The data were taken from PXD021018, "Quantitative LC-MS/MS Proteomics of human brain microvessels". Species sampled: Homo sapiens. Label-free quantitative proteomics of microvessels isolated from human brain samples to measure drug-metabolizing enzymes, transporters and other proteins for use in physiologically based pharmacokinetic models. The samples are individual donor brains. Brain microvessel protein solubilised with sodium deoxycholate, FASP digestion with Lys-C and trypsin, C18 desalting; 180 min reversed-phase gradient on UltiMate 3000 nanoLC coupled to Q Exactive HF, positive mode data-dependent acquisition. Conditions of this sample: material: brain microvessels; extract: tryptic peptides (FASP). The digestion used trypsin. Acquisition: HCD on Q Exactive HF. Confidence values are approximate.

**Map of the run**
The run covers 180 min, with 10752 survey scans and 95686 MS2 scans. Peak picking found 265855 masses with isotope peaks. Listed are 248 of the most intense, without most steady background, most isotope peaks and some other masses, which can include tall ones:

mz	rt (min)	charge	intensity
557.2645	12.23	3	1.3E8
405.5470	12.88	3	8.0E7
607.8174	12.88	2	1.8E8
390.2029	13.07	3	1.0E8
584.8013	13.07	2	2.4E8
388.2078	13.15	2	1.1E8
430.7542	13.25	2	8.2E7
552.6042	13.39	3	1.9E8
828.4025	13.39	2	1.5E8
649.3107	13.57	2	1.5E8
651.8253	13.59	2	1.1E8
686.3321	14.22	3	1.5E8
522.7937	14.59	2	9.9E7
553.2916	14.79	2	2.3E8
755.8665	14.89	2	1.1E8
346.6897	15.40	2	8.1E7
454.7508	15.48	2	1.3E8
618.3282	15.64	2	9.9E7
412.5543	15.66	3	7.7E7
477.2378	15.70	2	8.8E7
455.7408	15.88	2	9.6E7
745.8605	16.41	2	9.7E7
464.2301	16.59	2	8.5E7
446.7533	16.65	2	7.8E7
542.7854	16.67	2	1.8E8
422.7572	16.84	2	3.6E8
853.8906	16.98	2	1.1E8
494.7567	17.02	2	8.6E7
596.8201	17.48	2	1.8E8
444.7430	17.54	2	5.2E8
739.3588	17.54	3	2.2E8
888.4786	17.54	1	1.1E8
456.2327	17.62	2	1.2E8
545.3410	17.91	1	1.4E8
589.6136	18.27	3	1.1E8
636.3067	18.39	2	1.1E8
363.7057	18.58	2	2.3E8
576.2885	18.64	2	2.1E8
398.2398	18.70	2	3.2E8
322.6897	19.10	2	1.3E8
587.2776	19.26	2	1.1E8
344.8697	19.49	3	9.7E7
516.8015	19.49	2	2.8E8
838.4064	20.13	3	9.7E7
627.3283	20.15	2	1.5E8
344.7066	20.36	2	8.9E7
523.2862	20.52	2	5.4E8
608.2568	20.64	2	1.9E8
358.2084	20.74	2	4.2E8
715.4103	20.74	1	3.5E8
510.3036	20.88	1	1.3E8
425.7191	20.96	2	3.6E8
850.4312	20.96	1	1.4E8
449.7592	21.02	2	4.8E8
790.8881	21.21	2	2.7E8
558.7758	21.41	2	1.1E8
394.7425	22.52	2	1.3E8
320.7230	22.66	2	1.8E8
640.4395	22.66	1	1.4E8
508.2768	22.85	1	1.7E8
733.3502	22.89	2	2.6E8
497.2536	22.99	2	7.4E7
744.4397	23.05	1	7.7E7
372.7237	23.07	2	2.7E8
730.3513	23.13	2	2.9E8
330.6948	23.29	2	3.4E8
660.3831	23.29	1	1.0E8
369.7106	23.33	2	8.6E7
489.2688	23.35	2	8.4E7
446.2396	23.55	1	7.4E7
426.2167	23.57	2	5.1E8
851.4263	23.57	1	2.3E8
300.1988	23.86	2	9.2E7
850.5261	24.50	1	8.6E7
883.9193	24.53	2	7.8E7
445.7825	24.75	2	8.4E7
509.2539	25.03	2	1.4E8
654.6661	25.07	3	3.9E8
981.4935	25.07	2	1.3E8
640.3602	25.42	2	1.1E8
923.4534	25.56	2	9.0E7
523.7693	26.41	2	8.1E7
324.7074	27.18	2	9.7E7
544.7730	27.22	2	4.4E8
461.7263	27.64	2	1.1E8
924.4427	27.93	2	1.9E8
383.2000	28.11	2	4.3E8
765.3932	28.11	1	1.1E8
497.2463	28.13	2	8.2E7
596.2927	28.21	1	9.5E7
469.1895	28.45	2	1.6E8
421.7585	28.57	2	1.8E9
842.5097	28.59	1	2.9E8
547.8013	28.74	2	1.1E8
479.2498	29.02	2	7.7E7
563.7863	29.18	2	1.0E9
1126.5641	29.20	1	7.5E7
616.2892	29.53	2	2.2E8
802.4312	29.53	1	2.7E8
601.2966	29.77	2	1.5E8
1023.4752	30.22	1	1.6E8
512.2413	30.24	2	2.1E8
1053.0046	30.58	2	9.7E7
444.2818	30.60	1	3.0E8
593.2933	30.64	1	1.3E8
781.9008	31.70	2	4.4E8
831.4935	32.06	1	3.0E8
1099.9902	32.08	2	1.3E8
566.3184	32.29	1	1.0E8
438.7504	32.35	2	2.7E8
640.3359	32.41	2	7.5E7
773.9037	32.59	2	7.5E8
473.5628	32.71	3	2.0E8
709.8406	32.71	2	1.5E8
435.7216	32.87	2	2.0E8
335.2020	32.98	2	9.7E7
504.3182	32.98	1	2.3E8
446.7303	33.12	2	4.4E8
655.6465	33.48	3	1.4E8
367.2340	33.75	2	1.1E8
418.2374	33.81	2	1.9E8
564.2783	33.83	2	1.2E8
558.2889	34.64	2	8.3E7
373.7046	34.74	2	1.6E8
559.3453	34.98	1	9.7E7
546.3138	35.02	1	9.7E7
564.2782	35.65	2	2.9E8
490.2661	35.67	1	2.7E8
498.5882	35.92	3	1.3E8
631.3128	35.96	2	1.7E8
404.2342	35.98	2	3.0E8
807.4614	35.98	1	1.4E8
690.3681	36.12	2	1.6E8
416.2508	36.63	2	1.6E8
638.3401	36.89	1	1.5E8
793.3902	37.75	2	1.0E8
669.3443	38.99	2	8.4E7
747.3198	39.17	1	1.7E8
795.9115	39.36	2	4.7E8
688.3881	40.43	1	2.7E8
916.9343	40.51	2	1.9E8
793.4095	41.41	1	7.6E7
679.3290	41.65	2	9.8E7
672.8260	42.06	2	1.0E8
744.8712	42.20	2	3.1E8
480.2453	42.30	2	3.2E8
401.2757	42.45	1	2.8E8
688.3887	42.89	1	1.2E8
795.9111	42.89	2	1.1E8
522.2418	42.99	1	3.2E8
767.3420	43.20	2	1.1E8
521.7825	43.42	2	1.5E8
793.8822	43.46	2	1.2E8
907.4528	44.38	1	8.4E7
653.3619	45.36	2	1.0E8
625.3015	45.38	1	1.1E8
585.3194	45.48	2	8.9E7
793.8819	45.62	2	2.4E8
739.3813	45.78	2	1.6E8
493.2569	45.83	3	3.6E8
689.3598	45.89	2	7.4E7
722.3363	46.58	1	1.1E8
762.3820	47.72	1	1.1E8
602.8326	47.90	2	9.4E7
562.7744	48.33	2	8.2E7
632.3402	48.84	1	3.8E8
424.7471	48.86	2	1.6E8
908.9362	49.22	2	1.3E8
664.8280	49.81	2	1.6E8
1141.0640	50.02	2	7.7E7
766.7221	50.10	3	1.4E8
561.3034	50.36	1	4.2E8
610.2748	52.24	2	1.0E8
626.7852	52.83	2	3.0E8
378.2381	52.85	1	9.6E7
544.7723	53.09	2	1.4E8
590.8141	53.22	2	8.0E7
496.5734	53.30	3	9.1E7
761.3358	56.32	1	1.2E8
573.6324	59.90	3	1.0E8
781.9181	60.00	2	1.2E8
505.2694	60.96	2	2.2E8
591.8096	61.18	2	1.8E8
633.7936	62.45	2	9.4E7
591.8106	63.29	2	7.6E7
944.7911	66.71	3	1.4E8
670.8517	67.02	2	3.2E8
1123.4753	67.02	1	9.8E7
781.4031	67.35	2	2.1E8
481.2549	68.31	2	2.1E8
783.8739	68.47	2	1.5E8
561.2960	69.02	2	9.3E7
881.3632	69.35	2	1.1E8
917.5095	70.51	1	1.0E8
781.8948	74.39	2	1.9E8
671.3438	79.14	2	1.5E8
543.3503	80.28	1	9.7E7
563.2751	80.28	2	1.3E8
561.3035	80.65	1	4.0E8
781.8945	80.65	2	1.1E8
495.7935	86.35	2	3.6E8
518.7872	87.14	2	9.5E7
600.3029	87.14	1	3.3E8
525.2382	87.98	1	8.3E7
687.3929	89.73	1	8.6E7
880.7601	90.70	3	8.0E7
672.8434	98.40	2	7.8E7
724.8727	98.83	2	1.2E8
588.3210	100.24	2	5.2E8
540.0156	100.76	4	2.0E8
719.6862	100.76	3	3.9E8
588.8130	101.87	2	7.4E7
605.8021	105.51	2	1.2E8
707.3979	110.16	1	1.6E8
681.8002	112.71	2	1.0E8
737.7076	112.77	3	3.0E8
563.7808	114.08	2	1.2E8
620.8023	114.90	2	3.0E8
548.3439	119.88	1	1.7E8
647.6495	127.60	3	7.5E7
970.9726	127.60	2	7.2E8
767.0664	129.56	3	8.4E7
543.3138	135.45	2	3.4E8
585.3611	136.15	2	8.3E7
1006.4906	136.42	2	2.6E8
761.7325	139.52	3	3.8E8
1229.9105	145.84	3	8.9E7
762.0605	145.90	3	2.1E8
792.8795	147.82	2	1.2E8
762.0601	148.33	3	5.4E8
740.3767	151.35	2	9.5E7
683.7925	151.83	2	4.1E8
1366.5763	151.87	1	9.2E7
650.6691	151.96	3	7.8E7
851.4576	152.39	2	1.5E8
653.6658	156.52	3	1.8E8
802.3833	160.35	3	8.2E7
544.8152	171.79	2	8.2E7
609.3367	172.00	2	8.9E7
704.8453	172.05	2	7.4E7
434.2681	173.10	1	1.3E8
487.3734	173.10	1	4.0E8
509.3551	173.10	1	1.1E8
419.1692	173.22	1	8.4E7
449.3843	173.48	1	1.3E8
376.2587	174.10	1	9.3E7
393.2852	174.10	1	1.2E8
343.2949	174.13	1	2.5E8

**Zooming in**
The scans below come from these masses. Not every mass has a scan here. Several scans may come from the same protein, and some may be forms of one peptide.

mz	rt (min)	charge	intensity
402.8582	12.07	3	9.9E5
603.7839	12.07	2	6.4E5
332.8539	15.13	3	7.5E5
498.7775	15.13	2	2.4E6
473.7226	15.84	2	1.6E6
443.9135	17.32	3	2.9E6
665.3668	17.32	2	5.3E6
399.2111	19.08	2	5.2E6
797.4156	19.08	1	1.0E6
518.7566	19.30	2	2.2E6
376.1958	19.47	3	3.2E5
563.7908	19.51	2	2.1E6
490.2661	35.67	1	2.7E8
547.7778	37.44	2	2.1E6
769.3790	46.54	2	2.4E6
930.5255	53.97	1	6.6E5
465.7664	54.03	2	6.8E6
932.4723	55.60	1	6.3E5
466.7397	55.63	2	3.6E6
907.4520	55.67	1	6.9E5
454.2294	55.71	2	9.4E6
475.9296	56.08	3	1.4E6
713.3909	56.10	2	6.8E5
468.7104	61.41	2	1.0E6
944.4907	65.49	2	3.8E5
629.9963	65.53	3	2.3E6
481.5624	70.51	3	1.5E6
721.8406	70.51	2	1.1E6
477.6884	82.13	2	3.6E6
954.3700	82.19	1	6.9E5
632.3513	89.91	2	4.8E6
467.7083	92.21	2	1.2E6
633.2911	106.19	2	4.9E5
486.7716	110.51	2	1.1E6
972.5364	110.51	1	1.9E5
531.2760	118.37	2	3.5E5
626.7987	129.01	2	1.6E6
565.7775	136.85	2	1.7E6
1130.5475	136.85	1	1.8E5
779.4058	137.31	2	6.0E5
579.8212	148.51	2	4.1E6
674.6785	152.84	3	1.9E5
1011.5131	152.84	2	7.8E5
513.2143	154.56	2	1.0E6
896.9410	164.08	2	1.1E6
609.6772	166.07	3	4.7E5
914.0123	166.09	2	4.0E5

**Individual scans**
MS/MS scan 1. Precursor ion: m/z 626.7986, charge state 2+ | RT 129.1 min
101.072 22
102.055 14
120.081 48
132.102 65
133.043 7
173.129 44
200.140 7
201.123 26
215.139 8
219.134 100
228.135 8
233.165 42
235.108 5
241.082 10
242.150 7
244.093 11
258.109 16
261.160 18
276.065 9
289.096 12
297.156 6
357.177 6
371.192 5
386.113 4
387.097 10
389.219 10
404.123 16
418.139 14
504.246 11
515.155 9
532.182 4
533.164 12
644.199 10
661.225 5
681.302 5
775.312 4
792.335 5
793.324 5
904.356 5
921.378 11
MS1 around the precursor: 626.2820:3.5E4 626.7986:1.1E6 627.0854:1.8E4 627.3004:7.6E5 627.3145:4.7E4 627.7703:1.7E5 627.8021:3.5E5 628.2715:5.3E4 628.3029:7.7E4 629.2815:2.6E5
Top hit: FLQDC[Carbamidomethyl]QELSL (prob. 99%)
Protein: Spectrin beta chain, non-erythrocytic 1 (SPTBN1, Q01082)
What each peak is: 219.134 (y2), 132.102 (y1), 120.081 (imm(F)), 233.165 (a2), 201.123 (y2-H2O), 101.072 (imm(Q)), 261.160 (b2), 258.109 (int QE), 404.123 (int QDC[Carbamidomethyl]), 102.055 (imm(E)), 418.139 (int C[Carbamidomethyl]QE), 533.164 (int DC[Carbamidomethyl]QE), 289.096 (int C[Carbamidomethyl]Q), 921.378 (b7), 244.093 (int QD), 504.246 (b4), 389.219 (b3), 276.065 (int DC[Carbamidomethyl]), 133.043 (imm(C(cam))), 242.150 (int LQ), 357.177 (int LQD), 371.192 (int QEL), 792.335 (b6), 904.356 (b7-NH3), 532.182 (int QDC[Carbamidomethyl]Q), 775.312 (b6-NH3)

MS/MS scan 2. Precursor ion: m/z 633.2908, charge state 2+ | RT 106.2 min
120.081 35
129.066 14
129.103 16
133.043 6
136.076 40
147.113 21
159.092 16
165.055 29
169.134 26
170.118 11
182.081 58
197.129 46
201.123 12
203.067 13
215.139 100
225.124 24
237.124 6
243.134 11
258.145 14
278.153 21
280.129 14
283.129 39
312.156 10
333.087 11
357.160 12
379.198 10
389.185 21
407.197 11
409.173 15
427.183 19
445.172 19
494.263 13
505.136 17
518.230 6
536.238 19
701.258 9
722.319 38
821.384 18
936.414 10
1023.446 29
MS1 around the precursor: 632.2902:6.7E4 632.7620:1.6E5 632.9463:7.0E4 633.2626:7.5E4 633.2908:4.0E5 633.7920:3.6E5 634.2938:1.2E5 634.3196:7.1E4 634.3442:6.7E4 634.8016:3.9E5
Top hit: EISDVWEEMK (prob. 99%)
Protein: Spectrin beta chain, non-erythrocytic 1 (SPTBN1, Q01082)
What each peak is: 215.139 (a2), 722.319 (y5), 1023.446 (y8), 225.124 (b2-H2O), 389.185 (y3-H2O), 278.153 (y2), 147.113 (y1), 445.172 (int WEE), 427.183 (b4-H2O), 536.238 (y4), 821.384 (y6), 159.092 (imm(W)), 129.103 (y1-H2O), 203.067 (int SD), 201.123 (int IS), 243.134 (b2), 407.197 (y3), 936.414 (y7), 312.156 (b3-H2O), 518.230 (y4-H2O)

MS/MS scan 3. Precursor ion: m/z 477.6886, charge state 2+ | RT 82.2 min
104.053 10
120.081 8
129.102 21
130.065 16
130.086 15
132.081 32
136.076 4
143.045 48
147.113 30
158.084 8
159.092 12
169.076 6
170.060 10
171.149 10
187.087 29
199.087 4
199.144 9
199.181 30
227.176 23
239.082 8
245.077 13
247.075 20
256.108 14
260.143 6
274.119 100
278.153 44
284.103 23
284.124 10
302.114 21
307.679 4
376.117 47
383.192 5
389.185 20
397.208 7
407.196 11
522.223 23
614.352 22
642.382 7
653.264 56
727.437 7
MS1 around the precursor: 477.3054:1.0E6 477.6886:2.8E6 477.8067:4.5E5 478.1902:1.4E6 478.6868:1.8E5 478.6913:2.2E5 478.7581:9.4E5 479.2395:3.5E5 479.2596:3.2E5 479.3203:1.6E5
Top hit: DWMDEMK (prob. 99%)
Protein: Spectrin beta chain, non-erythrocytic 1 (SPTBN1, Q01082)
What each peak is: 274.119 (a2), 653.264 (y5), 376.117 (int MDE), 278.153 (y2), 147.113 (y1), 522.223 (y4), 284.103 (b2-H2O), 302.114 (b2), 129.102 (y1-H2O), 389.185 (y3-H2O), 247.075 (int MD), 130.086 (y1-NH3), 245.077 (int DE), 159.092 (imm(W)), 407.196 (y3), 104.053 (imm(M)), 260.143 (y2-H2O)

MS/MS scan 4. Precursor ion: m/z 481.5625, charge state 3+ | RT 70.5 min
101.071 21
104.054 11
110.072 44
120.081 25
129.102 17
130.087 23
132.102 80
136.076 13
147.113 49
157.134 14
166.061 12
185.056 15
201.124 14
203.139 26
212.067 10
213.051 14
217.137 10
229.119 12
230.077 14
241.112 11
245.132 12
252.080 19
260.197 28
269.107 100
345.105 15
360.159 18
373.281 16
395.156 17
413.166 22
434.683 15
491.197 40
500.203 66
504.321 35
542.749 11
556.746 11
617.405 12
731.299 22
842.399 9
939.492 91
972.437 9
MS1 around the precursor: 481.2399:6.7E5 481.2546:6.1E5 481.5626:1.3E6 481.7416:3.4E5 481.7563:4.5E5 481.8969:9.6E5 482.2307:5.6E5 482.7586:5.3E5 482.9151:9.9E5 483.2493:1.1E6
Top hit: MHTTFEHDIQAL (prob. 85%) / something else (prob. 15%)
Protein: Spectrin beta chain, non-erythrocytic 1 (SPTBN1, Q01082)
What each peak is: 269.107 (b2), 132.102 (y1), 500.203 (b8^2), 110.072 (imm(H)), 491.197 (b8-H2O^2), 203.139 (y2), 120.081 (imm(F)), 101.071 (imm(Q)), 201.124 (int DI-CO), 229.119 (int DI), 241.112 (a2), 104.054 (imm(M)), 556.746 (b9^2)

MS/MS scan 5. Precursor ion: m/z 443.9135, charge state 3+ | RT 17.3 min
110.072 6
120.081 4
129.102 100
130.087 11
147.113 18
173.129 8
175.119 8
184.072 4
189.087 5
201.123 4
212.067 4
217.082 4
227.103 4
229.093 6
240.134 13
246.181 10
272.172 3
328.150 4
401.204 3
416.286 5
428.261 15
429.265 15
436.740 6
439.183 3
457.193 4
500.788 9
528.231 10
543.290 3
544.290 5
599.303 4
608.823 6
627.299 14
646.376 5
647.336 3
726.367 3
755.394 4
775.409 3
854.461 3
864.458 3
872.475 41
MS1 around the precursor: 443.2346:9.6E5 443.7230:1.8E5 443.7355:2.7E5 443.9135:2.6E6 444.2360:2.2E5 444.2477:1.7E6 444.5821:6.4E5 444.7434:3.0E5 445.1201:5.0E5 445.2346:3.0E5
Top hit: ISEKPETEAVVK (prob. 99%)
Protein: Spectrin beta chain, non-erythrocytic 1 (SPTBN1, Q01082)
What each peak is: 129.102 (y1-H2O), 872.475 (y8), 147.113 (y1), 627.299 (int PETEAV), 130.087 (y1-NH3), 246.181 (y2), 528.231 (int PETEA), 500.788 (y9^2), 173.129 (y3^2), 608.823 (y11^2), 436.740 (y8^2), 416.286 (y4), 646.376 (y6), 201.123 (b2), 328.150 (int PET), 457.193 (int PETE), 401.204 (int TEAV), 854.461 (y8-H2O)

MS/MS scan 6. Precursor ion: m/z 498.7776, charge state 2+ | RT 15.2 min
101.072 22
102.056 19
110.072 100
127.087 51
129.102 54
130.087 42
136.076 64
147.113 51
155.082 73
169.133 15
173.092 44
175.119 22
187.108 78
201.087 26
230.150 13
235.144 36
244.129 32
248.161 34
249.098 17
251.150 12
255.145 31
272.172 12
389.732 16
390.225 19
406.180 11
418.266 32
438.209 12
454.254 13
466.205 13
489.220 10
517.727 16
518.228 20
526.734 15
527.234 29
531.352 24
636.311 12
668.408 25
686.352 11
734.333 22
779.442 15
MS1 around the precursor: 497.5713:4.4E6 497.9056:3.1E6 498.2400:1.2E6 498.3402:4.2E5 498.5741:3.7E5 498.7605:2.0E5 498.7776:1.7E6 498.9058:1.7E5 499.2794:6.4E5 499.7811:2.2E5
Top hit: AEQHLGLTK (prob. 99%)
Protein: Spectrin beta chain, non-erythrocytic 1 (SPTBN1, Q01082)
What each peak is: 110.072 (imm(H)), 129.102 (y1-H2O), 147.113 (y1), 173.092 (a2), 130.087 (y1-NH3), 248.161 (y2), 418.266 (y4), 201.087 (b2), 668.408 (y6), 531.352 (y5), 101.072 (imm(Q)), 390.225 (y7-NH3^2), 102.056 (imm(E)), 389.732 (y7-H2O^2), 779.442 (y7-NH3), 230.150 (y2-H2O), 466.205 (b4), 454.254 (y8-H2O^2), 438.209 (a4), 251.150 (int HL), 636.311 (b6)

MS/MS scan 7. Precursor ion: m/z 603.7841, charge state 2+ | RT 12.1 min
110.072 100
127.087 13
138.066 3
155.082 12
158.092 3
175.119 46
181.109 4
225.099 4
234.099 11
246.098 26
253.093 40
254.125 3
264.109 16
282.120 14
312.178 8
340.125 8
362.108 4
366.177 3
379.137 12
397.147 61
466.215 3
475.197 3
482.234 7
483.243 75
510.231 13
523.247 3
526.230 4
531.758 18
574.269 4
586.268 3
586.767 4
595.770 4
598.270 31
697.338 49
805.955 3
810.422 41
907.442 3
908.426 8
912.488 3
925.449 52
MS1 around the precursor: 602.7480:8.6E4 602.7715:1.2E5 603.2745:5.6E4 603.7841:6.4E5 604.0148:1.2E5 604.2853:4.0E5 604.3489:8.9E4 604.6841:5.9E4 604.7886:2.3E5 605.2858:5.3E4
Top hit: GSHDIVDGNHR (prob. 99%)
Protein: Spectrin beta chain, non-erythrocytic 1 (SPTBN1, Q01082) (or a close relative)
What each peak is: 110.072 (imm(H)), 483.243 (y4), 397.147 (b4), 925.449 (y8), 697.338 (y6), 175.119 (y1), 810.422 (y7), 253.093 (int HD), 598.270 (y5), 531.758 (y9^2), 264.109 (b3-H2O), 282.120 (b3), 510.231 (b5), 379.137 (b4-H2O), 312.178 (y2), 908.426 (y8-NH3), 340.125 (int SHD), 482.234 (a5), 225.099 (int SH), 366.177 (int HDI), 466.215 (y4-NH3), 523.247 (y9-NH3^2), 907.442 (y8-H2O), 254.125 (a3), 158.092 (y1-NH3)

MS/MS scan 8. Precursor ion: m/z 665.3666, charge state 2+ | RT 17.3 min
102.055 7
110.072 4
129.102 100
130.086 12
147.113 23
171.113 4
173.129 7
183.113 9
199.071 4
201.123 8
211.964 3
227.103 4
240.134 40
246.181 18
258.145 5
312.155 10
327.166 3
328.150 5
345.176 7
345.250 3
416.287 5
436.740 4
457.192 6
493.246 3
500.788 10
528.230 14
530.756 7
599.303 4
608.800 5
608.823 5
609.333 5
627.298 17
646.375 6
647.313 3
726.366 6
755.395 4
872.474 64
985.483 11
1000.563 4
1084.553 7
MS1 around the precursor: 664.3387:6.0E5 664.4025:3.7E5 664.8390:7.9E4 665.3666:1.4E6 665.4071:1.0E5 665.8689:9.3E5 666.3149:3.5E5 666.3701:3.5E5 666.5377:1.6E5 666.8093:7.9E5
Same neutral mass as scan 5, in a different charge state and at about the same time. The peaks in common include that scan's y1, y2, y4, y6, y8, y8^2, y9^2 and y11^2.
Top hit: ISEKPETEAVVK (prob. 99%)
Protein: Spectrin beta chain, non-erythrocytic 1 (SPTBN1, Q01082)
What each peak is: 129.102 (y1-H2O), 872.474 (y8), 240.134 (int EK-H2O), 147.113 (y1), 246.181 (y2), 627.298 (int PETEAV), 528.230 (int PETEA), 130.086 (y1-NH3), 985.483 (b9), 312.155 (b3-H2O), 500.788 (y9^2), 183.113 (b2-H2O), 201.123 (b2), 173.129 (a2), 102.055 (imm(E)), 1084.553 (b10), 345.176 (int SEK), 457.192 (int PETE), 646.375 (y6), 416.287 (y4), 328.150 (int PET), 258.145 (int EK), 608.823 (y11^2), 227.103 (int PE), 1000.563 (y9), 171.113 (int AV), 436.740 (y8^2), 493.246 (b9^2), 327.166 (int SEK-H2O), 345.250 (y3)

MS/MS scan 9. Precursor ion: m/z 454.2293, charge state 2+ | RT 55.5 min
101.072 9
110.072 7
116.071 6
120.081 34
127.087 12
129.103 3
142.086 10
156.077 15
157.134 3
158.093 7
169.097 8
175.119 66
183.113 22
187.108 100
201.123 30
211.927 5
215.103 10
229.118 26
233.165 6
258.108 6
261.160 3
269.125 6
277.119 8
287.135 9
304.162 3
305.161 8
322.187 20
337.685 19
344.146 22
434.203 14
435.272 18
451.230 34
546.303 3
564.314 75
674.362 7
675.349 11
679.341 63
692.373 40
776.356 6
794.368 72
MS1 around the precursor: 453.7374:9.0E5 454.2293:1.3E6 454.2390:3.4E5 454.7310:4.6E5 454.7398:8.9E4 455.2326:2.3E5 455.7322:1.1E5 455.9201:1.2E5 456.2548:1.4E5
Top hit: IDDIFER (prob. 99%)
Protein: Spectrin beta chain, non-erythrocytic 1 (SPTBN1, Q01082)
What each peak is: 564.314 (y4), 794.368 (y6), 175.119 (y1), 679.341 (y5), 120.081 (imm(F)), 451.230 (y3), 201.123 (a2), 229.118 (b2), 344.146 (b3), 434.203 (y3-NH3), 287.135 (y2-NH3), 277.119 (int FE), 158.093 (y1-NH3), 776.356 (y6-H2O), 233.165 (int IF-CO), 546.303 (y4-H2O), 304.162 (y2), 261.160 (int IF)

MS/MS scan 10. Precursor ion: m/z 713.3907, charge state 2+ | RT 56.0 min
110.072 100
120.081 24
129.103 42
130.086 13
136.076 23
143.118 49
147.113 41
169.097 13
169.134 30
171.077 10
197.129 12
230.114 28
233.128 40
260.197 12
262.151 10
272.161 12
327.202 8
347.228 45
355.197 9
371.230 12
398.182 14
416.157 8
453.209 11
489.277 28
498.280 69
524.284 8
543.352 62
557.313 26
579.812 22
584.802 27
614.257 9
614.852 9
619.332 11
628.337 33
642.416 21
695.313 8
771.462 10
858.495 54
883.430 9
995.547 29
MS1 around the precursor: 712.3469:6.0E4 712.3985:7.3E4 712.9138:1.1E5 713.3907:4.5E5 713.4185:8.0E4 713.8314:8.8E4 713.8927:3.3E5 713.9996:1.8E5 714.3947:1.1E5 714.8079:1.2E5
Top hit: GIPYHSEVPVSLK (prob. 99%)
Protein: Spectrin beta chain, non-erythrocytic 1 (SPTBN1, Q01082)
What each peak is: 110.072 (imm(H)), 498.280 (y9^2), 543.352 (y5), 858.495 (y8), 143.118 (a2), 347.228 (y3), 129.103 (y1-H2O), 147.113 (y1), 628.337 (y11^2), 169.134 (int VP-CO), 995.547 (y9), 489.277 (y9-H2O^2), 136.076 (imm(Y)), 579.812 (y10^2), 642.416 (y6), 398.182 (int PYH), 130.086 (y1-NH3), 260.197 (y2), 197.129 (int VP), 619.332 (y11-H2O^2), 453.209 (int HSEV), 771.462 (y7), 614.257 (int PYHSE), 883.430 (b8)

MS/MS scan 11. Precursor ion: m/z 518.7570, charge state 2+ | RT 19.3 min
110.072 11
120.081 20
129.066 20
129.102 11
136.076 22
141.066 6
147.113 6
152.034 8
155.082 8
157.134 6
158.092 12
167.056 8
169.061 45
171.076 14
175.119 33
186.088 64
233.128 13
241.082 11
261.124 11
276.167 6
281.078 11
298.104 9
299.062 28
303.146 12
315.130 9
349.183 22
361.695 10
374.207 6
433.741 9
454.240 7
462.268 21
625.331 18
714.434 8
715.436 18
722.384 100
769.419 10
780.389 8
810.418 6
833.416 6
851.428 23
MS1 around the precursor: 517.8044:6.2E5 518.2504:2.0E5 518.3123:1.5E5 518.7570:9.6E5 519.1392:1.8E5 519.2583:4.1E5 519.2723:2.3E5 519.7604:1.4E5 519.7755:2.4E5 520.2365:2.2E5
Top hit: GQEPYLSSR (prob. 99%)
Protein: Spectrin beta chain, non-erythrocytic 1 (SPTBN1, Q01082)
What each peak is: 722.384 (y6), 186.088 (b2), 169.061 (b2-NH3), 175.119 (y1), 851.428 (y7), 136.076 (imm(Y)), 349.183 (y3), 462.268 (y4), 625.331 (y5), 233.128 (int PY-CO), 158.092 (a2), 261.124 (int PY), 361.695 (y6^2), 315.130 (b3), 298.104 (b3-NH3), 374.207 (int PYL), 833.416 (y7-H2O)

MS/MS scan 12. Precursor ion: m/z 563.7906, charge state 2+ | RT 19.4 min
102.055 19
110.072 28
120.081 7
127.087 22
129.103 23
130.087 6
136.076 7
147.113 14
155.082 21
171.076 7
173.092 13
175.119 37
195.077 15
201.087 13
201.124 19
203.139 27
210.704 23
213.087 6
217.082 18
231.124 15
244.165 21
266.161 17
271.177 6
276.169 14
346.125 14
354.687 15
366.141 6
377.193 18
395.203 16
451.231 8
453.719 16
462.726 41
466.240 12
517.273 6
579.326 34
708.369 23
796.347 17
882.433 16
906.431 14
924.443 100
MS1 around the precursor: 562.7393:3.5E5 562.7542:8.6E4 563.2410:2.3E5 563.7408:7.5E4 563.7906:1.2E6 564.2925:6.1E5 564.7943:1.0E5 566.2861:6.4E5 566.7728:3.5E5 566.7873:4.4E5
Top hit: KHEAIETDIA (prob. 99%)
Protein: Spectrin beta chain, non-erythrocytic 1 (SPTBN1, Q01082)
What each peak is: 924.443 (b8), 462.726 (b8^2), 579.326 (b5), 110.072 (imm(H)), 203.139 (y2), 708.369 (b6), 102.055 (imm(E)), 377.193 (b3-H2O), 217.082 (int TD), 266.161 (b2), 453.719 (b8-H2O^2), 395.203 (b3), 354.687 (b6^2), 906.431 (b8-H2O), 346.125 (int ETD), 201.087 (int EA), 173.092 (int EA-CO), 466.240 (b4), 451.231 (int HEAI)

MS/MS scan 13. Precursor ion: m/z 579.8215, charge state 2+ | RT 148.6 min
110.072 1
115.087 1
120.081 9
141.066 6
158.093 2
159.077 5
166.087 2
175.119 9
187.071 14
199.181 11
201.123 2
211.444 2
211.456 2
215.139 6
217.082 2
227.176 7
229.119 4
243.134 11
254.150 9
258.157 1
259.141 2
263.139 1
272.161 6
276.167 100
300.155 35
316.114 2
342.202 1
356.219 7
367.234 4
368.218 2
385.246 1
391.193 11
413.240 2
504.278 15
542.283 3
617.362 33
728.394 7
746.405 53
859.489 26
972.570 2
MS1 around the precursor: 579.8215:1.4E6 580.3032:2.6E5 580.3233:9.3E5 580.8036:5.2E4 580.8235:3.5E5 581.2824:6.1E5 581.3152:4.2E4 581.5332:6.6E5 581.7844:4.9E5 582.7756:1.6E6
Top hit: ADLLELIDTR (prob. 85%) / ADLLELLDTR (prob. 15%)
Protein: Spectrin beta chain, non-erythrocytic 1 (SPTBN1, Q01082) (or a close relative)
What each peak is for the leading candidate: 276.167 (y2), 746.405 (y6), 300.155 (b3), 617.362 (y5), 859.489 (y7), 504.278 (y4), 187.071 (b2), 199.181 (int LL-CO), 243.134 (int LE), 391.193 (y3), 175.119 (y1), 227.176 (int LL), 356.219 (int LLE), 728.394 (y6-H2O), 215.139 (int LE-CO), 272.161 (a3), 159.077 (a2), 229.119 (int DL), 542.283 (b5), 259.141 (y2-NH3), 201.123 (int DL-CO), 972.570 (y8), 217.082 (int DT), 158.093 (y1-NH3), 413.240 (b4), 258.157 (y2-H2O), 342.202 (int DLL), 385.246 (a4)

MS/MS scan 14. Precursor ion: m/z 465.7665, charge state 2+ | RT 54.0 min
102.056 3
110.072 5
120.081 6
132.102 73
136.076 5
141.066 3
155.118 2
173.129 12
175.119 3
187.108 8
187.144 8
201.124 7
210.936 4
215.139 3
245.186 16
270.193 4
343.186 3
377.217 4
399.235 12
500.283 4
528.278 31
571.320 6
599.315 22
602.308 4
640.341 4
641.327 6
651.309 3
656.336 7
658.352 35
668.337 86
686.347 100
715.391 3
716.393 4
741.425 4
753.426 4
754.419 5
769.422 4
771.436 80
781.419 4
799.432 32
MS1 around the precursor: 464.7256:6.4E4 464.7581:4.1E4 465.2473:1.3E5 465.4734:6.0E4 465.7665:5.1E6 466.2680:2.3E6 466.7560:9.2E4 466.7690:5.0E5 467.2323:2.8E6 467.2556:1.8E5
Top hit: RLEEASLL (prob. 99%)
Protein: Spectrin beta chain, non-erythrocytic 1 (SPTBN1, Q01082)
What each peak is: 686.347 (b6), 668.337 (b6-H2O), 771.436 (a7), 132.102 (y1), 658.352 (a6), 799.432 (b7), 528.278 (b4), 599.315 (b5), 245.186 (y2), 399.235 (b3), 173.129 (int SL-CO), 201.124 (int SL), 571.320 (a5), 781.419 (b7-H2O), 500.283 (a4), 270.193 (b2), 102.056 (imm(E))

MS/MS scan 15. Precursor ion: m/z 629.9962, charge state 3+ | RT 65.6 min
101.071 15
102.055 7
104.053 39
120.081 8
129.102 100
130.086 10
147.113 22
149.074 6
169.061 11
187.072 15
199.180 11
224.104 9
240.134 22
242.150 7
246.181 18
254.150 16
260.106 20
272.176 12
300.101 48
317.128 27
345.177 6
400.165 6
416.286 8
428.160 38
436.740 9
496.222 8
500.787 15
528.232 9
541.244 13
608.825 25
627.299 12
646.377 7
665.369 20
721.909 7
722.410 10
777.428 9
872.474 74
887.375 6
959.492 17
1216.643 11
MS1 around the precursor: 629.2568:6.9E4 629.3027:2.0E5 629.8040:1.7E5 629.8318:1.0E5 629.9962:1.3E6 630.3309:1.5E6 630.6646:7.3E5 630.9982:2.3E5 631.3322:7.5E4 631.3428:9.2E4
Compared with scan 5, this peptide measures about 558.25 Da heavier. The peaks in common include scan 5's y1, y2, y4, y6, y8, y8^2, y9^2 and y11^2.
Top hit: EGMQLISEKPETEAVVK (prob. 99%)
Protein: Spectrin beta chain, non-erythrocytic 1 (SPTBN1, Q01082)
What each peak is: 129.102 (y1-H2O), 872.474 (y8), 300.101 (b3-H2O), 104.053 (imm(M)), 428.160 (b4-H2O), 317.128 (int GMQ), 608.825 (y11^2), 147.113 (y1), 260.106 (int MQ), 665.369 (y12^2), 246.181 (y2), 187.072 (b2), 101.071 (imm(Q)), 500.787 (y9^2), 541.244 (b5-H2O), 627.299 (int PETEAV), 1216.643 (y11), 169.061 (b2-H2O), 722.410 (y13^2+i), 130.086 (y1-NH3), 528.232 (int PETEA), 777.428 (y14-NH3^2), 436.740 (y8^2), 416.286 (y4), 721.909 (y13^2), 646.377 (y6), 242.150 (int QL), 102.055 (a1), 345.177 (int SEK)

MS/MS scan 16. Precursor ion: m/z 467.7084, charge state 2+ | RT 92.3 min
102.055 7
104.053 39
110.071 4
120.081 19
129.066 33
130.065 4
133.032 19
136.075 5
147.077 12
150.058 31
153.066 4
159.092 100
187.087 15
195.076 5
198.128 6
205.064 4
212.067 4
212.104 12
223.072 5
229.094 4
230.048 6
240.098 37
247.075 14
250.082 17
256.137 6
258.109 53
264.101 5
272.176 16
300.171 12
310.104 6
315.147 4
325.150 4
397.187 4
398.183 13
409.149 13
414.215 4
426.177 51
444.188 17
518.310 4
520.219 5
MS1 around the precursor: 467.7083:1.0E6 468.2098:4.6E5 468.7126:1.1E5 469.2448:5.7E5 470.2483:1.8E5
Top hit: EQWLNNM (prob. 85%) / something else (prob. 15%)
Protein: Spectrin beta chain, non-erythrocytic 1 (SPTBN1, Q01082)
What each peak is: 159.092 (imm(W)), 258.109 (b2), 426.177 (b3-H2O), 104.053 (imm(M)), 240.098 (b2-H2O), 150.058 (y1), 444.188 (b3), 272.176 (int WL-CO), 247.075 (y2-NH3), 300.171 (int WL), 102.055 (a1), 264.101 (y2), 414.215 (int WLN), 315.147 (int QW), 229.094 (int NN)

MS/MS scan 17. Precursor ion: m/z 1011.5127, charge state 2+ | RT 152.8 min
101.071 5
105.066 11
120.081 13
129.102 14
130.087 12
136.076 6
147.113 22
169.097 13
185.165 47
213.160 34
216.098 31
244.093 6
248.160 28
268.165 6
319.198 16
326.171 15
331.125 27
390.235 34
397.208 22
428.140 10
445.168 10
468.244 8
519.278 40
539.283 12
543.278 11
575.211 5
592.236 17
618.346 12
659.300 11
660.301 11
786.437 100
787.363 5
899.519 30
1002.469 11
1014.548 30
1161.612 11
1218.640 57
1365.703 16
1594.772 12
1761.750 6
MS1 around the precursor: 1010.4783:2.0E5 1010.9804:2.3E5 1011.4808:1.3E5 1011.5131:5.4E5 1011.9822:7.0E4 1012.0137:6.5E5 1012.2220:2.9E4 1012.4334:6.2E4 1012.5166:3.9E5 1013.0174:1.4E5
Top hit: LVSQDNFGFDLPAVEAATK (prob. 99%)
Protein: Spectrin beta chain, non-erythrocytic 1 (SPTBN1, Q01082)
What each peak is: 786.437 (y8), 1218.640 (y12), 185.165 (a2), 519.278 (y5), 213.160 (b2), 390.235 (y4), 216.098 (int SQ), 1014.548 (y10), 899.519 (y9), 248.160 (y2), 331.125 (int SQD), 397.208 (int DLPA), 147.113 (y1), 1365.703 (y13), 319.198 (y3), 326.171 (int DLP), 129.102 (y1-H2O), 169.097 (int PA), 120.081 (imm(F)), 539.283 (int PAVEAA), 1594.772 (y15), 130.087 (y1-NH3), 618.346 (y6), 543.278 (b5), 1161.612 (y11), 445.168 (int SQDN), 468.244 (int PAVEA), 244.093 (int QD), 268.165 (int PAV), 787.363 (b7-NH3), 101.071 (imm(Q))

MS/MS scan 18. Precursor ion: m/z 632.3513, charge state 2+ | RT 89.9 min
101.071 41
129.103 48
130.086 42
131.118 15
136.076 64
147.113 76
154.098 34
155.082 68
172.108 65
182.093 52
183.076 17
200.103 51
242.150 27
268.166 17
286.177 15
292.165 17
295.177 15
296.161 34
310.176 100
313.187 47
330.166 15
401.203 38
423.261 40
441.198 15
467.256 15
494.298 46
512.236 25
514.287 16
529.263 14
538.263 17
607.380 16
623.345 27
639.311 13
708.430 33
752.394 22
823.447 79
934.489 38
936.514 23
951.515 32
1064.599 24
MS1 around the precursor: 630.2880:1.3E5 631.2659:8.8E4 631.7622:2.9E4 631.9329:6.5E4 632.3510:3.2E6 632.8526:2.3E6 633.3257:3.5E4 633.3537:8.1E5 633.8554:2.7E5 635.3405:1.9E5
Top hit: QALQDTLALYK (prob. 99%)
Protein: Spectrin beta chain, non-erythrocytic 1 (SPTBN1, Q01082)
What each peak is: 310.176 (y2), 147.113 (y1), 172.108 (a2), 136.076 (imm(Y)), 182.093 (b2-H2O), 200.103 (b2), 129.103 (y1-H2O), 313.187 (b3), 494.298 (y4), 130.086 (y1-NH3), 101.071 (a1), 423.261 (y3), 934.489 (y8-NH3), 401.203 (int DTLA), 296.161 (b3-NH3), 708.430 (y6), 951.515 (y8), 623.345 (precursor-H2O^2), 242.150 (int LQ), 1064.599 (y9), 936.514 (b9-H2O), 752.394 (b7-H2O), 538.263 (b5-H2O), 183.076 (b2-NH3), 268.166 (int TLA-H2O), 292.165 (y2-H2O), 607.380 (y5), 286.177 (int TLA), 330.166 (int DTL), 295.177 (b3-H2O), 467.256 (y8-H2O^2), 639.311 (b6-H2O)

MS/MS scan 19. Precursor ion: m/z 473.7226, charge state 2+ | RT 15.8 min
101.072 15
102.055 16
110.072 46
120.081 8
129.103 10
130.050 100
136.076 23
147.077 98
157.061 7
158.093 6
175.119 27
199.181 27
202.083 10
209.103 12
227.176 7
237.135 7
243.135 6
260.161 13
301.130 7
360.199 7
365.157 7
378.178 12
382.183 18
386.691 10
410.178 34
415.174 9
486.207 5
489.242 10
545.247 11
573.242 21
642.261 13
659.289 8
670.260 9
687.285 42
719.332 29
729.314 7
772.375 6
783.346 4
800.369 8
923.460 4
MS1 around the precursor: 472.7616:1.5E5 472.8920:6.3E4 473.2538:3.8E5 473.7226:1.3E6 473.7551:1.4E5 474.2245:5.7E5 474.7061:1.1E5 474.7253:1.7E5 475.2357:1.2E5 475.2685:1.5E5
Top hit: SNAHYNLQ (prob. 98%)
Protein: Spectrin beta chain, non-erythrocytic 1 (SPTBN1, Q01082)
What each peak is: 130.050 (y1-NH3), 147.077 (y1), 110.072 (imm(H)), 687.285 (b6), 410.178 (b4), 136.076 (imm(Y)), 573.242 (b5), 382.183 (a4), 101.072 (imm(Q)), 260.161 (y2), 209.103 (int AH), 545.247 (a5), 202.083 (b2), 670.260 (b6-NH3), 415.174 (int HYN), 659.289 (a6), 800.369 (b7), 301.130 (int HY), 243.135 (y2-NH3), 772.375 (a7), 486.207 (int NAHY), 783.346 (b7-NH3)

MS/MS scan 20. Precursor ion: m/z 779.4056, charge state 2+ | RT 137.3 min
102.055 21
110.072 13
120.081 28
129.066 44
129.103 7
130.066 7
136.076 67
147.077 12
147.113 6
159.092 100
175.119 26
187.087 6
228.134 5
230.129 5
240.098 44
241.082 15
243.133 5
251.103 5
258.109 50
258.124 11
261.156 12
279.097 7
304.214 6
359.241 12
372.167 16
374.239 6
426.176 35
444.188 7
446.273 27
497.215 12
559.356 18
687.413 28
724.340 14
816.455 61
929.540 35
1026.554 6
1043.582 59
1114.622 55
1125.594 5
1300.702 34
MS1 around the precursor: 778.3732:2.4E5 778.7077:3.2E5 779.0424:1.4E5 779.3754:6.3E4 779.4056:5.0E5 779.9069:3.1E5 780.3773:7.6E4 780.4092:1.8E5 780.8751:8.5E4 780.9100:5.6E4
Top hit: EQWANLEQLSAIR (prob. 99%)
Protein: Spectrin beta chain, non-erythrocytic 1 (SPTBN1, Q01082)
What each peak is: 159.092 (imm(W)), 816.455 (y7), 1043.582 (y9), 1114.622 (y10), 258.109 (b2), 240.098 (b2-H2O), 929.540 (y8), 426.176 (b3-H2O), 1300.702 (y11), 687.413 (y6), 446.273 (y4), 175.119 (y1), 102.055 (a1), 559.356 (y5), 372.167 (int WAN), 241.082 (b2-NH3), 724.340 (b6-H2O), 359.241 (y3), 497.215 (b4-H2O), 258.124 (int WA), 444.188 (b3), 1026.554 (y9-NH3), 230.129 (int WA-CO), 243.133 (int LE), 228.134 (int NL)

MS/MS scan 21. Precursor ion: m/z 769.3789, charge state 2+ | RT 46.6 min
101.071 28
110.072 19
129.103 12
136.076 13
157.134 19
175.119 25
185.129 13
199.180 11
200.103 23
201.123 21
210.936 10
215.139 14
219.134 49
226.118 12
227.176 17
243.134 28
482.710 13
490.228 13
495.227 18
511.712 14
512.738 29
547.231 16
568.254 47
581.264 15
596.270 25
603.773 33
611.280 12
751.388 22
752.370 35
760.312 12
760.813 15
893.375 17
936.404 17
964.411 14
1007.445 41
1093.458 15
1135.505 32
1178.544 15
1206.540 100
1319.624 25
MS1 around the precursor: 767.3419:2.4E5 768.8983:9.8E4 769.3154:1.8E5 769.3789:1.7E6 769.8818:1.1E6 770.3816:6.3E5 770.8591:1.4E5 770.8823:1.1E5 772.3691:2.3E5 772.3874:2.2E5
Top hit: LESEHPDQAQAILS (prob. 99%)
Protein: Spectrin beta chain, non-erythrocytic 1 (SPTBN1, Q01082)
What each peak is: 1206.540 (b11), 219.134 (y2), 568.254 (b10^2), 1007.445 (b9), 603.773 (b11^2), 1135.505 (b10), 243.134 (b2), 101.071 (imm(Q)), 1319.624 (b12), 596.270 (b5), 200.103 (int QA), 201.123 (y2-H2O), 110.072 (imm(H)), 157.134 (int AI-CO), 936.404 (b8), 227.176 (int IL), 1178.544 (a11), 215.139 (a2), 185.129 (int AI), 611.280 (int PDQAQA), 199.180 (int IL-CO)

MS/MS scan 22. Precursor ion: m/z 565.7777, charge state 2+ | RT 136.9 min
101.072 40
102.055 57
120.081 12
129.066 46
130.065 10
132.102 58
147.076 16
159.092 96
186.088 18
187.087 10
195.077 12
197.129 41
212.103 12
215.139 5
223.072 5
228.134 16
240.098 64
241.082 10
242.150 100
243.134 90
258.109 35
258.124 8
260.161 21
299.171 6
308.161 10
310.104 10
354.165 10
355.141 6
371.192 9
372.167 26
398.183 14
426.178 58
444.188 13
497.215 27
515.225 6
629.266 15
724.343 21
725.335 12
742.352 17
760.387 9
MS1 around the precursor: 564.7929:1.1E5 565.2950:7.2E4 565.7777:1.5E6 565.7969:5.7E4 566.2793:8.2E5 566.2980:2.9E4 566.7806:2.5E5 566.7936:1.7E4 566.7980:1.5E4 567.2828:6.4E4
Compared with scan 20, this peptide measures about 427.26 Da lighter. Shared peaks include that scan's b2 and b3. Shifted by that mass: that scan's y5 to 132.102 (y1 here), y6 to 260.161 (y2 here).
Top hit: EQWANLEQL (prob. 99%)
Protein: Spectrin beta chain, non-erythrocytic 1 (SPTBN1, Q01082)
What each peak is: 242.150 (y2-H2O), 159.092 (imm(W)), 243.134 (y2-NH3), 240.098 (b2-H2O), 132.102 (y1), 426.178 (b3-H2O), 102.055 (a1), 101.072 (imm(Q)), 258.109 (b2), 497.215 (b4-H2O), 372.167 (int WAN), 724.343 (b6-H2O), 260.161 (y2), 186.088 (int AN), 742.352 (b6), 228.134 (int NL), 629.266 (b5), 444.188 (b3), 241.082 (b2-NH3), 371.192 (y3-H2O), 258.124 (int WA), 515.225 (b4), 299.171 (int ANL)

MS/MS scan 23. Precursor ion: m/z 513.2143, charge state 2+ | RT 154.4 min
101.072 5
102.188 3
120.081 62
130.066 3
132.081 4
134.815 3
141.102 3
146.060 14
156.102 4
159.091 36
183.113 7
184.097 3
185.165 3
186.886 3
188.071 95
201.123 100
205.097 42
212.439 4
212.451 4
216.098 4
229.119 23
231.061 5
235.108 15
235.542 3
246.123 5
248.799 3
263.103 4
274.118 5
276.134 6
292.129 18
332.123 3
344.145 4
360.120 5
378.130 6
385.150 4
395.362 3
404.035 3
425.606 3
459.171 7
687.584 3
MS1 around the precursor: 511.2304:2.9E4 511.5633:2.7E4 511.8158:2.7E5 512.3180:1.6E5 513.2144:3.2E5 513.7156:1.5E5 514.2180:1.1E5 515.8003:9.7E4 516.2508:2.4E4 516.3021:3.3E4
Top hit: DLDDFQSW (prob. 98%)
Protein: Spectrin beta chain, non-erythrocytic 1 (SPTBN1, Q01082)
What each peak is: 201.123 (a2), 120.081 (imm(F)), 205.097 (y1), 159.091 (imm(W)), 229.119 (b2), 292.129 (y2), 235.108 (int DF-CO), 459.171 (b4), 276.134 (int FQ), 378.130 (int DDF), 231.061 (int DD), 101.072 (imm(Q)), 274.118 (y2-H2O), 344.145 (b3), 216.098 (int QS), 263.103 (int DF)

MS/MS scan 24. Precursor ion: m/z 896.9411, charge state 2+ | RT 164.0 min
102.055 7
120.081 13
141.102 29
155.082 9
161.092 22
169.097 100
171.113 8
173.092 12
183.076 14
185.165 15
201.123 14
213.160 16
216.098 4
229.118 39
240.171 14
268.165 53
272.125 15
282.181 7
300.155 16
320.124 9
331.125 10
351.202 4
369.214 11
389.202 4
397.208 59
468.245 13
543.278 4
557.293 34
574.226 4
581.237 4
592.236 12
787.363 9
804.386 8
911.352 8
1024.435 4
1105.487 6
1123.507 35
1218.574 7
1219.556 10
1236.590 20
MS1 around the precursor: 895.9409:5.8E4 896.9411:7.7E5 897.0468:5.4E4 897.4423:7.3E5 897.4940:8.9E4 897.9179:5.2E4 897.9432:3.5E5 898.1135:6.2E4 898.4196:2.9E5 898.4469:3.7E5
Relative to scan 17, the neutral mass is about 229.14 Da lighter. Recurring here: that scan's b2 and b5. Shifted by that mass: scan 17's y4 to 161.092 (y2 here), y6 to 389.202 (y4 here), y8 to 557.293 (y6 here).
Top hit: LVSQDNFGFDLPAVEAA (prob. 90%)
Protein: Spectrin beta chain, non-erythrocytic 1 (SPTBN1, Q01082)
What each peak is: 397.208 (int DLPA), 268.165 (int PAV), 1123.507 (b10), 557.293 (y6), 161.092 (y2), 1236.590 (b11), 213.160 (b2), 300.155 (int AVE), 272.125 (y3-H2O), 185.165 (a2), 468.245 (int PAVEA), 120.081 (imm(F)), 331.125 (int SQD), 1219.556 (b11-NH3), 787.363 (b7-NH3), 320.124 (int GFD), 804.386 (b7), 102.055 (imm(E)), 282.181 (b3-H2O), 1218.574 (b11-H2O), 1105.487 (b10-H2O), 543.278 (b5), 389.202 (y4)

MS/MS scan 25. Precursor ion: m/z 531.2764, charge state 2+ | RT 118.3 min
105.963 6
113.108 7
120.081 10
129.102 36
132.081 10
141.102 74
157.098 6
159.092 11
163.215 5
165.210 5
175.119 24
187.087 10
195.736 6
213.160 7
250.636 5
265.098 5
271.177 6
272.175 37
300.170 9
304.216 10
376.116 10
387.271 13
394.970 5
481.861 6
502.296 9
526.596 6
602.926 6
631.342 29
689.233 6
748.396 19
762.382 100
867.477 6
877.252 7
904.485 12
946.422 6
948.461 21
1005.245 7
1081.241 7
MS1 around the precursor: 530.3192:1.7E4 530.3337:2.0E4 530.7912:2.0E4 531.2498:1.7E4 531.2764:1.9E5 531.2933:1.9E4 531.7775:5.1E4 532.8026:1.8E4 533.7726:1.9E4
Top hit: LWMEDVIR (prob. 99%)
Protein: Spectrin beta chain, non-erythrocytic 1 (SPTBN1, Q01082)
What each peak is: 762.382 (y6), 272.175 (a2), 631.342 (y5), 175.119 (y1), 948.461 (y7), 387.271 (y3), 159.092 (imm(W)), 376.116 (int MED), 300.170 (b2), 502.296 (y4), 213.160 (int VI), 271.177 (y2-NH3)

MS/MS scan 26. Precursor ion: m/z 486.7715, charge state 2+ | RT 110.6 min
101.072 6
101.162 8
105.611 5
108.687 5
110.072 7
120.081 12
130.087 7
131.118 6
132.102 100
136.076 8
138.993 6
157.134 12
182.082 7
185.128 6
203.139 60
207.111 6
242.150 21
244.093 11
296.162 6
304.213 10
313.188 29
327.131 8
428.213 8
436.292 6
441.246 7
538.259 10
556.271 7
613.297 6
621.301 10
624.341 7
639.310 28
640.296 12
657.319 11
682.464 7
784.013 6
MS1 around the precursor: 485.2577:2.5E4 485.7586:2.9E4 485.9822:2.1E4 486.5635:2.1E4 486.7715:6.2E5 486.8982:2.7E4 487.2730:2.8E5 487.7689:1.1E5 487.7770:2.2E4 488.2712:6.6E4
Compared with scan 18, the neutral mass is about 291.16 Da lighter. The peaks in common include that scan's b3. Shifted by that mass: that scan's y3 to 132.102 (y1 here), y4 to 203.139 (y2 here).
Top hit: QALQDTLAL (prob. 98%)
Protein: Spectrin beta chain, non-erythrocytic 1 (SPTBN1, Q01082)
What each peak is: 132.102 (y1), 203.139 (y2), 313.188 (b3), 639.310 (b6-H2O), 242.150 (int LQ), 640.296 (b6-NH3), 244.093 (int QD), 657.319 (b6), 538.259 (b5-H2O), 428.213 (int ALQD), 556.271 (b5), 441.246 (b4), 185.128 (y2-H2O), 101.072 (a1), 296.162 (b3-NH3)

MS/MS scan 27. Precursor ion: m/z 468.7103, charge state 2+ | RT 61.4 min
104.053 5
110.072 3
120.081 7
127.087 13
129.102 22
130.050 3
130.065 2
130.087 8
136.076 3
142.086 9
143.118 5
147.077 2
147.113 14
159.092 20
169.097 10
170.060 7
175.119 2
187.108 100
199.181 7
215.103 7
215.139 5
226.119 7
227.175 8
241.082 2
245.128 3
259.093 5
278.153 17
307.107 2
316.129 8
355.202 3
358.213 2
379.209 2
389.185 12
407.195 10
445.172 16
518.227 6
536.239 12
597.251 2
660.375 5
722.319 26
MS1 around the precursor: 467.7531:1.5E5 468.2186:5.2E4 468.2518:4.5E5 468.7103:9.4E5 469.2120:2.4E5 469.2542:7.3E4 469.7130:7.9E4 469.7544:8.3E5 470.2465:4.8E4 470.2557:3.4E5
Compared with scan 2, this peptide measures about 329.16 Da lighter. Recurring here: scan 2's y1, y2, y3, y4 and y5.
Top hit: DVWEEMK (prob. 99%)
Protein: Spectrin beta chain, non-erythrocytic 1 (SPTBN1, Q01082)
What each peak is: 187.108 (a2), 722.319 (y5), 129.102 (y1-H2O), 159.092 (imm(W)), 278.153 (y2), 445.172 (int WEE), 147.113 (y1), 389.185 (y3-H2O), 536.239 (y4), 407.195 (y3), 130.087 (y1-NH3), 316.129 (int WE), 215.103 (b2), 518.227 (y4-H2O), 104.053 (imm(M)), 259.093 (int EE), 241.082 (int EE-H2O)

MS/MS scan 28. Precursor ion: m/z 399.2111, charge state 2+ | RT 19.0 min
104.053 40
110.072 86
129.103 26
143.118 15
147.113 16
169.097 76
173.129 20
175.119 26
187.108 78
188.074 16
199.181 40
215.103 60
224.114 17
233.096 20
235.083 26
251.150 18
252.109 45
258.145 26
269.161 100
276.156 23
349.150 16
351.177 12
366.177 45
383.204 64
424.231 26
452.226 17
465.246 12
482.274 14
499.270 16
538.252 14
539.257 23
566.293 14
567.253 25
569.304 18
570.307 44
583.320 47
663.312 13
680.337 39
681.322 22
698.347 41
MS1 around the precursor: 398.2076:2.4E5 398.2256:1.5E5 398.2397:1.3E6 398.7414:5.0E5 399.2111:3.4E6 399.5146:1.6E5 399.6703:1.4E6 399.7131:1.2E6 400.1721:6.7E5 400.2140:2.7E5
Top hit: VDTVNHL (prob. 99%)
Protein: Spectrin beta chain, non-erythrocytic 1 (SPTBN1, Q01082)
What each peak is: 269.161 (y2), 110.072 (imm(H)), 187.108 (a2), 383.204 (y3), 215.103 (b2), 583.320 (y5), 252.109 (int NH), 366.177 (y3-NH3), 698.347 (y6), 680.337 (y6-H2O), 681.322 (y6-NH3), 251.150 (y2-H2O), 452.226 (int TVNH), 224.114 (int NH-CO), 566.293 (y5-NH3), 482.274 (y4), 465.246 (y4-NH3), 351.177 (int VNH)

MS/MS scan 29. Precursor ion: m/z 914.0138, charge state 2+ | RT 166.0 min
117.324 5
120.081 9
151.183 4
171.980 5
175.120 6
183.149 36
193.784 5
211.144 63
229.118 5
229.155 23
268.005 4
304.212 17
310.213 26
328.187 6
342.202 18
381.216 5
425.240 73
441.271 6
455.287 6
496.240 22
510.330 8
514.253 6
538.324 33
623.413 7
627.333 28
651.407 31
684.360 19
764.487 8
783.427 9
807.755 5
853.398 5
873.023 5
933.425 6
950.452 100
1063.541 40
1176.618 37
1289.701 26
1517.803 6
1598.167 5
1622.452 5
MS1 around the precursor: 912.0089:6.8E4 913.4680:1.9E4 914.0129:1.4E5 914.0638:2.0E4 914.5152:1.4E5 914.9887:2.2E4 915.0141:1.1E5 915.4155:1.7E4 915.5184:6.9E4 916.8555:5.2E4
Top hit: PLVDILILPGYVQAC[Carbamidomethyl]R (prob. 99%)
Protein: Claudin-11 (CLDN11, O75508)
What each peak is: 950.452 (y8), 425.240 (b4), 211.144 (b2), 1063.541 (y9), 1176.618 (y10), 183.149 (a2), 538.324 (b5), 651.407 (b6), 1289.701 (y11), 310.213 (b3), 342.202 (int DIL), 510.330 (a5), 764.487 (b7), 623.413 (a6), 1517.803 (y13), 175.120 (y1), 441.271 (int LVDI), 933.425 (y8-NH3), 455.287 (int DILI), 328.187 (int LVD), 853.398 (y7), 229.118 (int DI)

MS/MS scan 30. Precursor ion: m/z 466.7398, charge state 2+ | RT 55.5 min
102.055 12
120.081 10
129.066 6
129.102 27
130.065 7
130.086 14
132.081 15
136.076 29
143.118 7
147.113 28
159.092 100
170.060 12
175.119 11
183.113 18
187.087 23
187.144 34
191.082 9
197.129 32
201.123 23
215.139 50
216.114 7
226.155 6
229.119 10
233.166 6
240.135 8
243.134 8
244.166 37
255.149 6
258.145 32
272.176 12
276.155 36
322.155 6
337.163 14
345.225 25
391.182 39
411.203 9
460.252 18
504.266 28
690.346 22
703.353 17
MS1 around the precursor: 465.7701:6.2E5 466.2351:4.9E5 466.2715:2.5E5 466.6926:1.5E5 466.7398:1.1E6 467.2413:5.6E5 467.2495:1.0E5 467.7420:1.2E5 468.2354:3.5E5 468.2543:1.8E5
Top hit: ELWIDEK (prob. 99%)
Protein: Spectrin beta chain, non-erythrocytic 1 (SPTBN1, Q01082)
What each peak is: 159.092 (imm(W)), 215.139 (a2), 391.182 (y3), 276.155 (y2), 258.145 (y2-H2O), 147.113 (y1), 504.266 (y4), 129.102 (y1-H2O), 201.123 (int ID-CO), 690.346 (y5), 337.163 (y5-NH3^2), 130.086 (y1-NH3), 102.055 (a1), 229.119 (int ID), 411.203 (b3-H2O), 243.134 (b2)

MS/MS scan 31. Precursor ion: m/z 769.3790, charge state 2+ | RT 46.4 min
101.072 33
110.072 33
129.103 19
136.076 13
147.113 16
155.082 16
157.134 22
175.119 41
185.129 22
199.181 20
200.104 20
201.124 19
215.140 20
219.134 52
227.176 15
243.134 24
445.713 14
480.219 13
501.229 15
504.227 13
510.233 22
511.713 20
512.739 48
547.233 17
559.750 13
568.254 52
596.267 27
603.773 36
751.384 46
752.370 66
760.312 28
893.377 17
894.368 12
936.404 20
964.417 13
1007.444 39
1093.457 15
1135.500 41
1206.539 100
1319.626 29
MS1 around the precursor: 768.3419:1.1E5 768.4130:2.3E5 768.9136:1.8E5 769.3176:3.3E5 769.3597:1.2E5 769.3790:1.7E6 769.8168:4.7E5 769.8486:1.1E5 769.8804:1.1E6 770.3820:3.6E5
Same precursor as scan 21 and at about the same time. The peaks in common include that scan's b8, b9, b10, b10^2, b11, b11^2, b12 and y2.
Top hit: LESEHPDQAQAILS (prob. 99%)
Protein: Spectrin beta chain, non-erythrocytic 1 (SPTBN1, Q01082)
What each peak is: 1206.539 (b11), 568.254 (b10^2), 219.134 (y2), 1135.500 (b10), 1007.444 (b9), 603.773 (b11^2), 110.072 (imm(H)), 101.072 (imm(Q)), 1319.626 (b12), 596.267 (b5), 243.134 (b2), 185.129 (int AI), 157.134 (int AI-CO), 199.181 (int IL-CO), 936.404 (b8), 200.104 (int QA), 215.140 (a2), 201.124 (y2-H2O), 227.176 (int IL), 504.227 (b9^2)

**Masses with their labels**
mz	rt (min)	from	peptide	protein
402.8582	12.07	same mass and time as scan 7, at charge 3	GSHDIVDGNHR	SPTBN1 (or a close relative)
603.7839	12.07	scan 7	GSHDIVDGNHR	SPTBN1 (or a close relative)
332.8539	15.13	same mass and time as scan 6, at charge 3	AEQHLGLTK	SPTBN1
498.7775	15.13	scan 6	AEQHLGLTK	SPTBN1
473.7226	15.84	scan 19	SNAHYNLQ	SPTBN1
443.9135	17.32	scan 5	ISEKPETEAVVK	SPTBN1
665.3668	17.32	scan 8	ISEKPETEAVVK	SPTBN1
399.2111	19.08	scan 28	VDTVNHL	SPTBN1
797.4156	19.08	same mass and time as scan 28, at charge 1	VDTVNHL	SPTBN1
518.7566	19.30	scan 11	GQEPYLSSR	SPTBN1
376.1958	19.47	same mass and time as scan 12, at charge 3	KHEAIETDIA	SPTBN1
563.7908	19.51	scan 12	KHEAIETDIA	SPTBN1
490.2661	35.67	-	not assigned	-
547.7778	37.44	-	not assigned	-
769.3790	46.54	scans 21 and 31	LESEHPDQAQAILS	SPTBN1
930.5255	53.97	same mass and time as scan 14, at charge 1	RLEEASLL	SPTBN1
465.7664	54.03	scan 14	RLEEASLL	SPTBN1
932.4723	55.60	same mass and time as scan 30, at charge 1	ELWIDEK	SPTBN1
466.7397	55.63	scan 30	ELWIDEK	SPTBN1
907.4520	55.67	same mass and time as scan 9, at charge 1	IDDIFER	SPTBN1
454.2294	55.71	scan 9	IDDIFER	SPTBN1
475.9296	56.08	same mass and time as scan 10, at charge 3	GIPYHSEVPVSLK	SPTBN1
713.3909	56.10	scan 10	GIPYHSEVPVSLK	SPTBN1
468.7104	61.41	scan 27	DVWEEMK	SPTBN1
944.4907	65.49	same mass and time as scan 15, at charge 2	EGMQLISEKPETEAVVK	SPTBN1
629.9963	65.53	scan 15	EGMQLISEKPETEAVVK	SPTBN1
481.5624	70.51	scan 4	MHTTFEHDIQAL	SPTBN1
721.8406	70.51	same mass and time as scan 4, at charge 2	MHTTFEHDIQAL	SPTBN1
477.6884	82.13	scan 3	DWMDEMK	SPTBN1
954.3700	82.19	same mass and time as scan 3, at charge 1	DWMDEMK	SPTBN1
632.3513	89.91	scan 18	QALQDTLALYK	SPTBN1
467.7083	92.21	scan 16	EQWLNNM	SPTBN1
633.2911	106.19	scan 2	EISDVWEEMK	SPTBN1
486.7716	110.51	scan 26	QALQDTLAL	SPTBN1
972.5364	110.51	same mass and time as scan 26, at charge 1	QALQDTLAL	SPTBN1
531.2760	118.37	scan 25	LWMEDVIR	SPTBN1
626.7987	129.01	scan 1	FLQDC[Carbamidomethyl]QELSL	SPTBN1
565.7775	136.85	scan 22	EQWANLEQL	SPTBN1
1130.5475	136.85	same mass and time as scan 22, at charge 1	EQWANLEQL	SPTBN1
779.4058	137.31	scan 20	EQWANLEQLSAIR	SPTBN1
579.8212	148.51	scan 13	ADLLELIDTR	SPTBN1 (or a close relative)
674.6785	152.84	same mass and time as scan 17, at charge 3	LVSQDNFGFDLPAVEAATK	SPTBN1
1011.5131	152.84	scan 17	LVSQDNFGFDLPAVEAATK	SPTBN1
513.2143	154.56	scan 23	DLDDFQSW	SPTBN1
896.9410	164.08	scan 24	LVSQDNFGFDLPAVEAA	SPTBN1
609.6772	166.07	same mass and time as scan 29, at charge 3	PLVDILILPGYVQAC[Carbamidomethyl]R	CLDN11
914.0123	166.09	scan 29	PLVDILILPGYVQAC[Carbamidomethyl]R	CLDN11

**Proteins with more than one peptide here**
- Scans 1, 2, 3, 4, 5, 6, 7, 8, 9, 10, 11, 12, 13, 14, 15, 16, 17, 18, 19, 20, 21, 22, 23, 24, 25, 26, 27, 28, 30 and 31: 28 peptides of Spectrin beta chain, non-erythrocytic 1 (SPTBN1, Q01082). These scans cover residues 134-144, 228-235, 241-249, 444-472, 542-548, 724-736, 739-746, 843-853, 862-875, 1022-1035, 1039-1048, 1070-1077, 1280-1289, 1336-1352, 1541-1547, 1755-1761, 1788-1797, 1845-1856, 1925-1932, 2035-2043 and 2246-2258 of its 2364 residues. 2 of the peptides could also come from a close relative.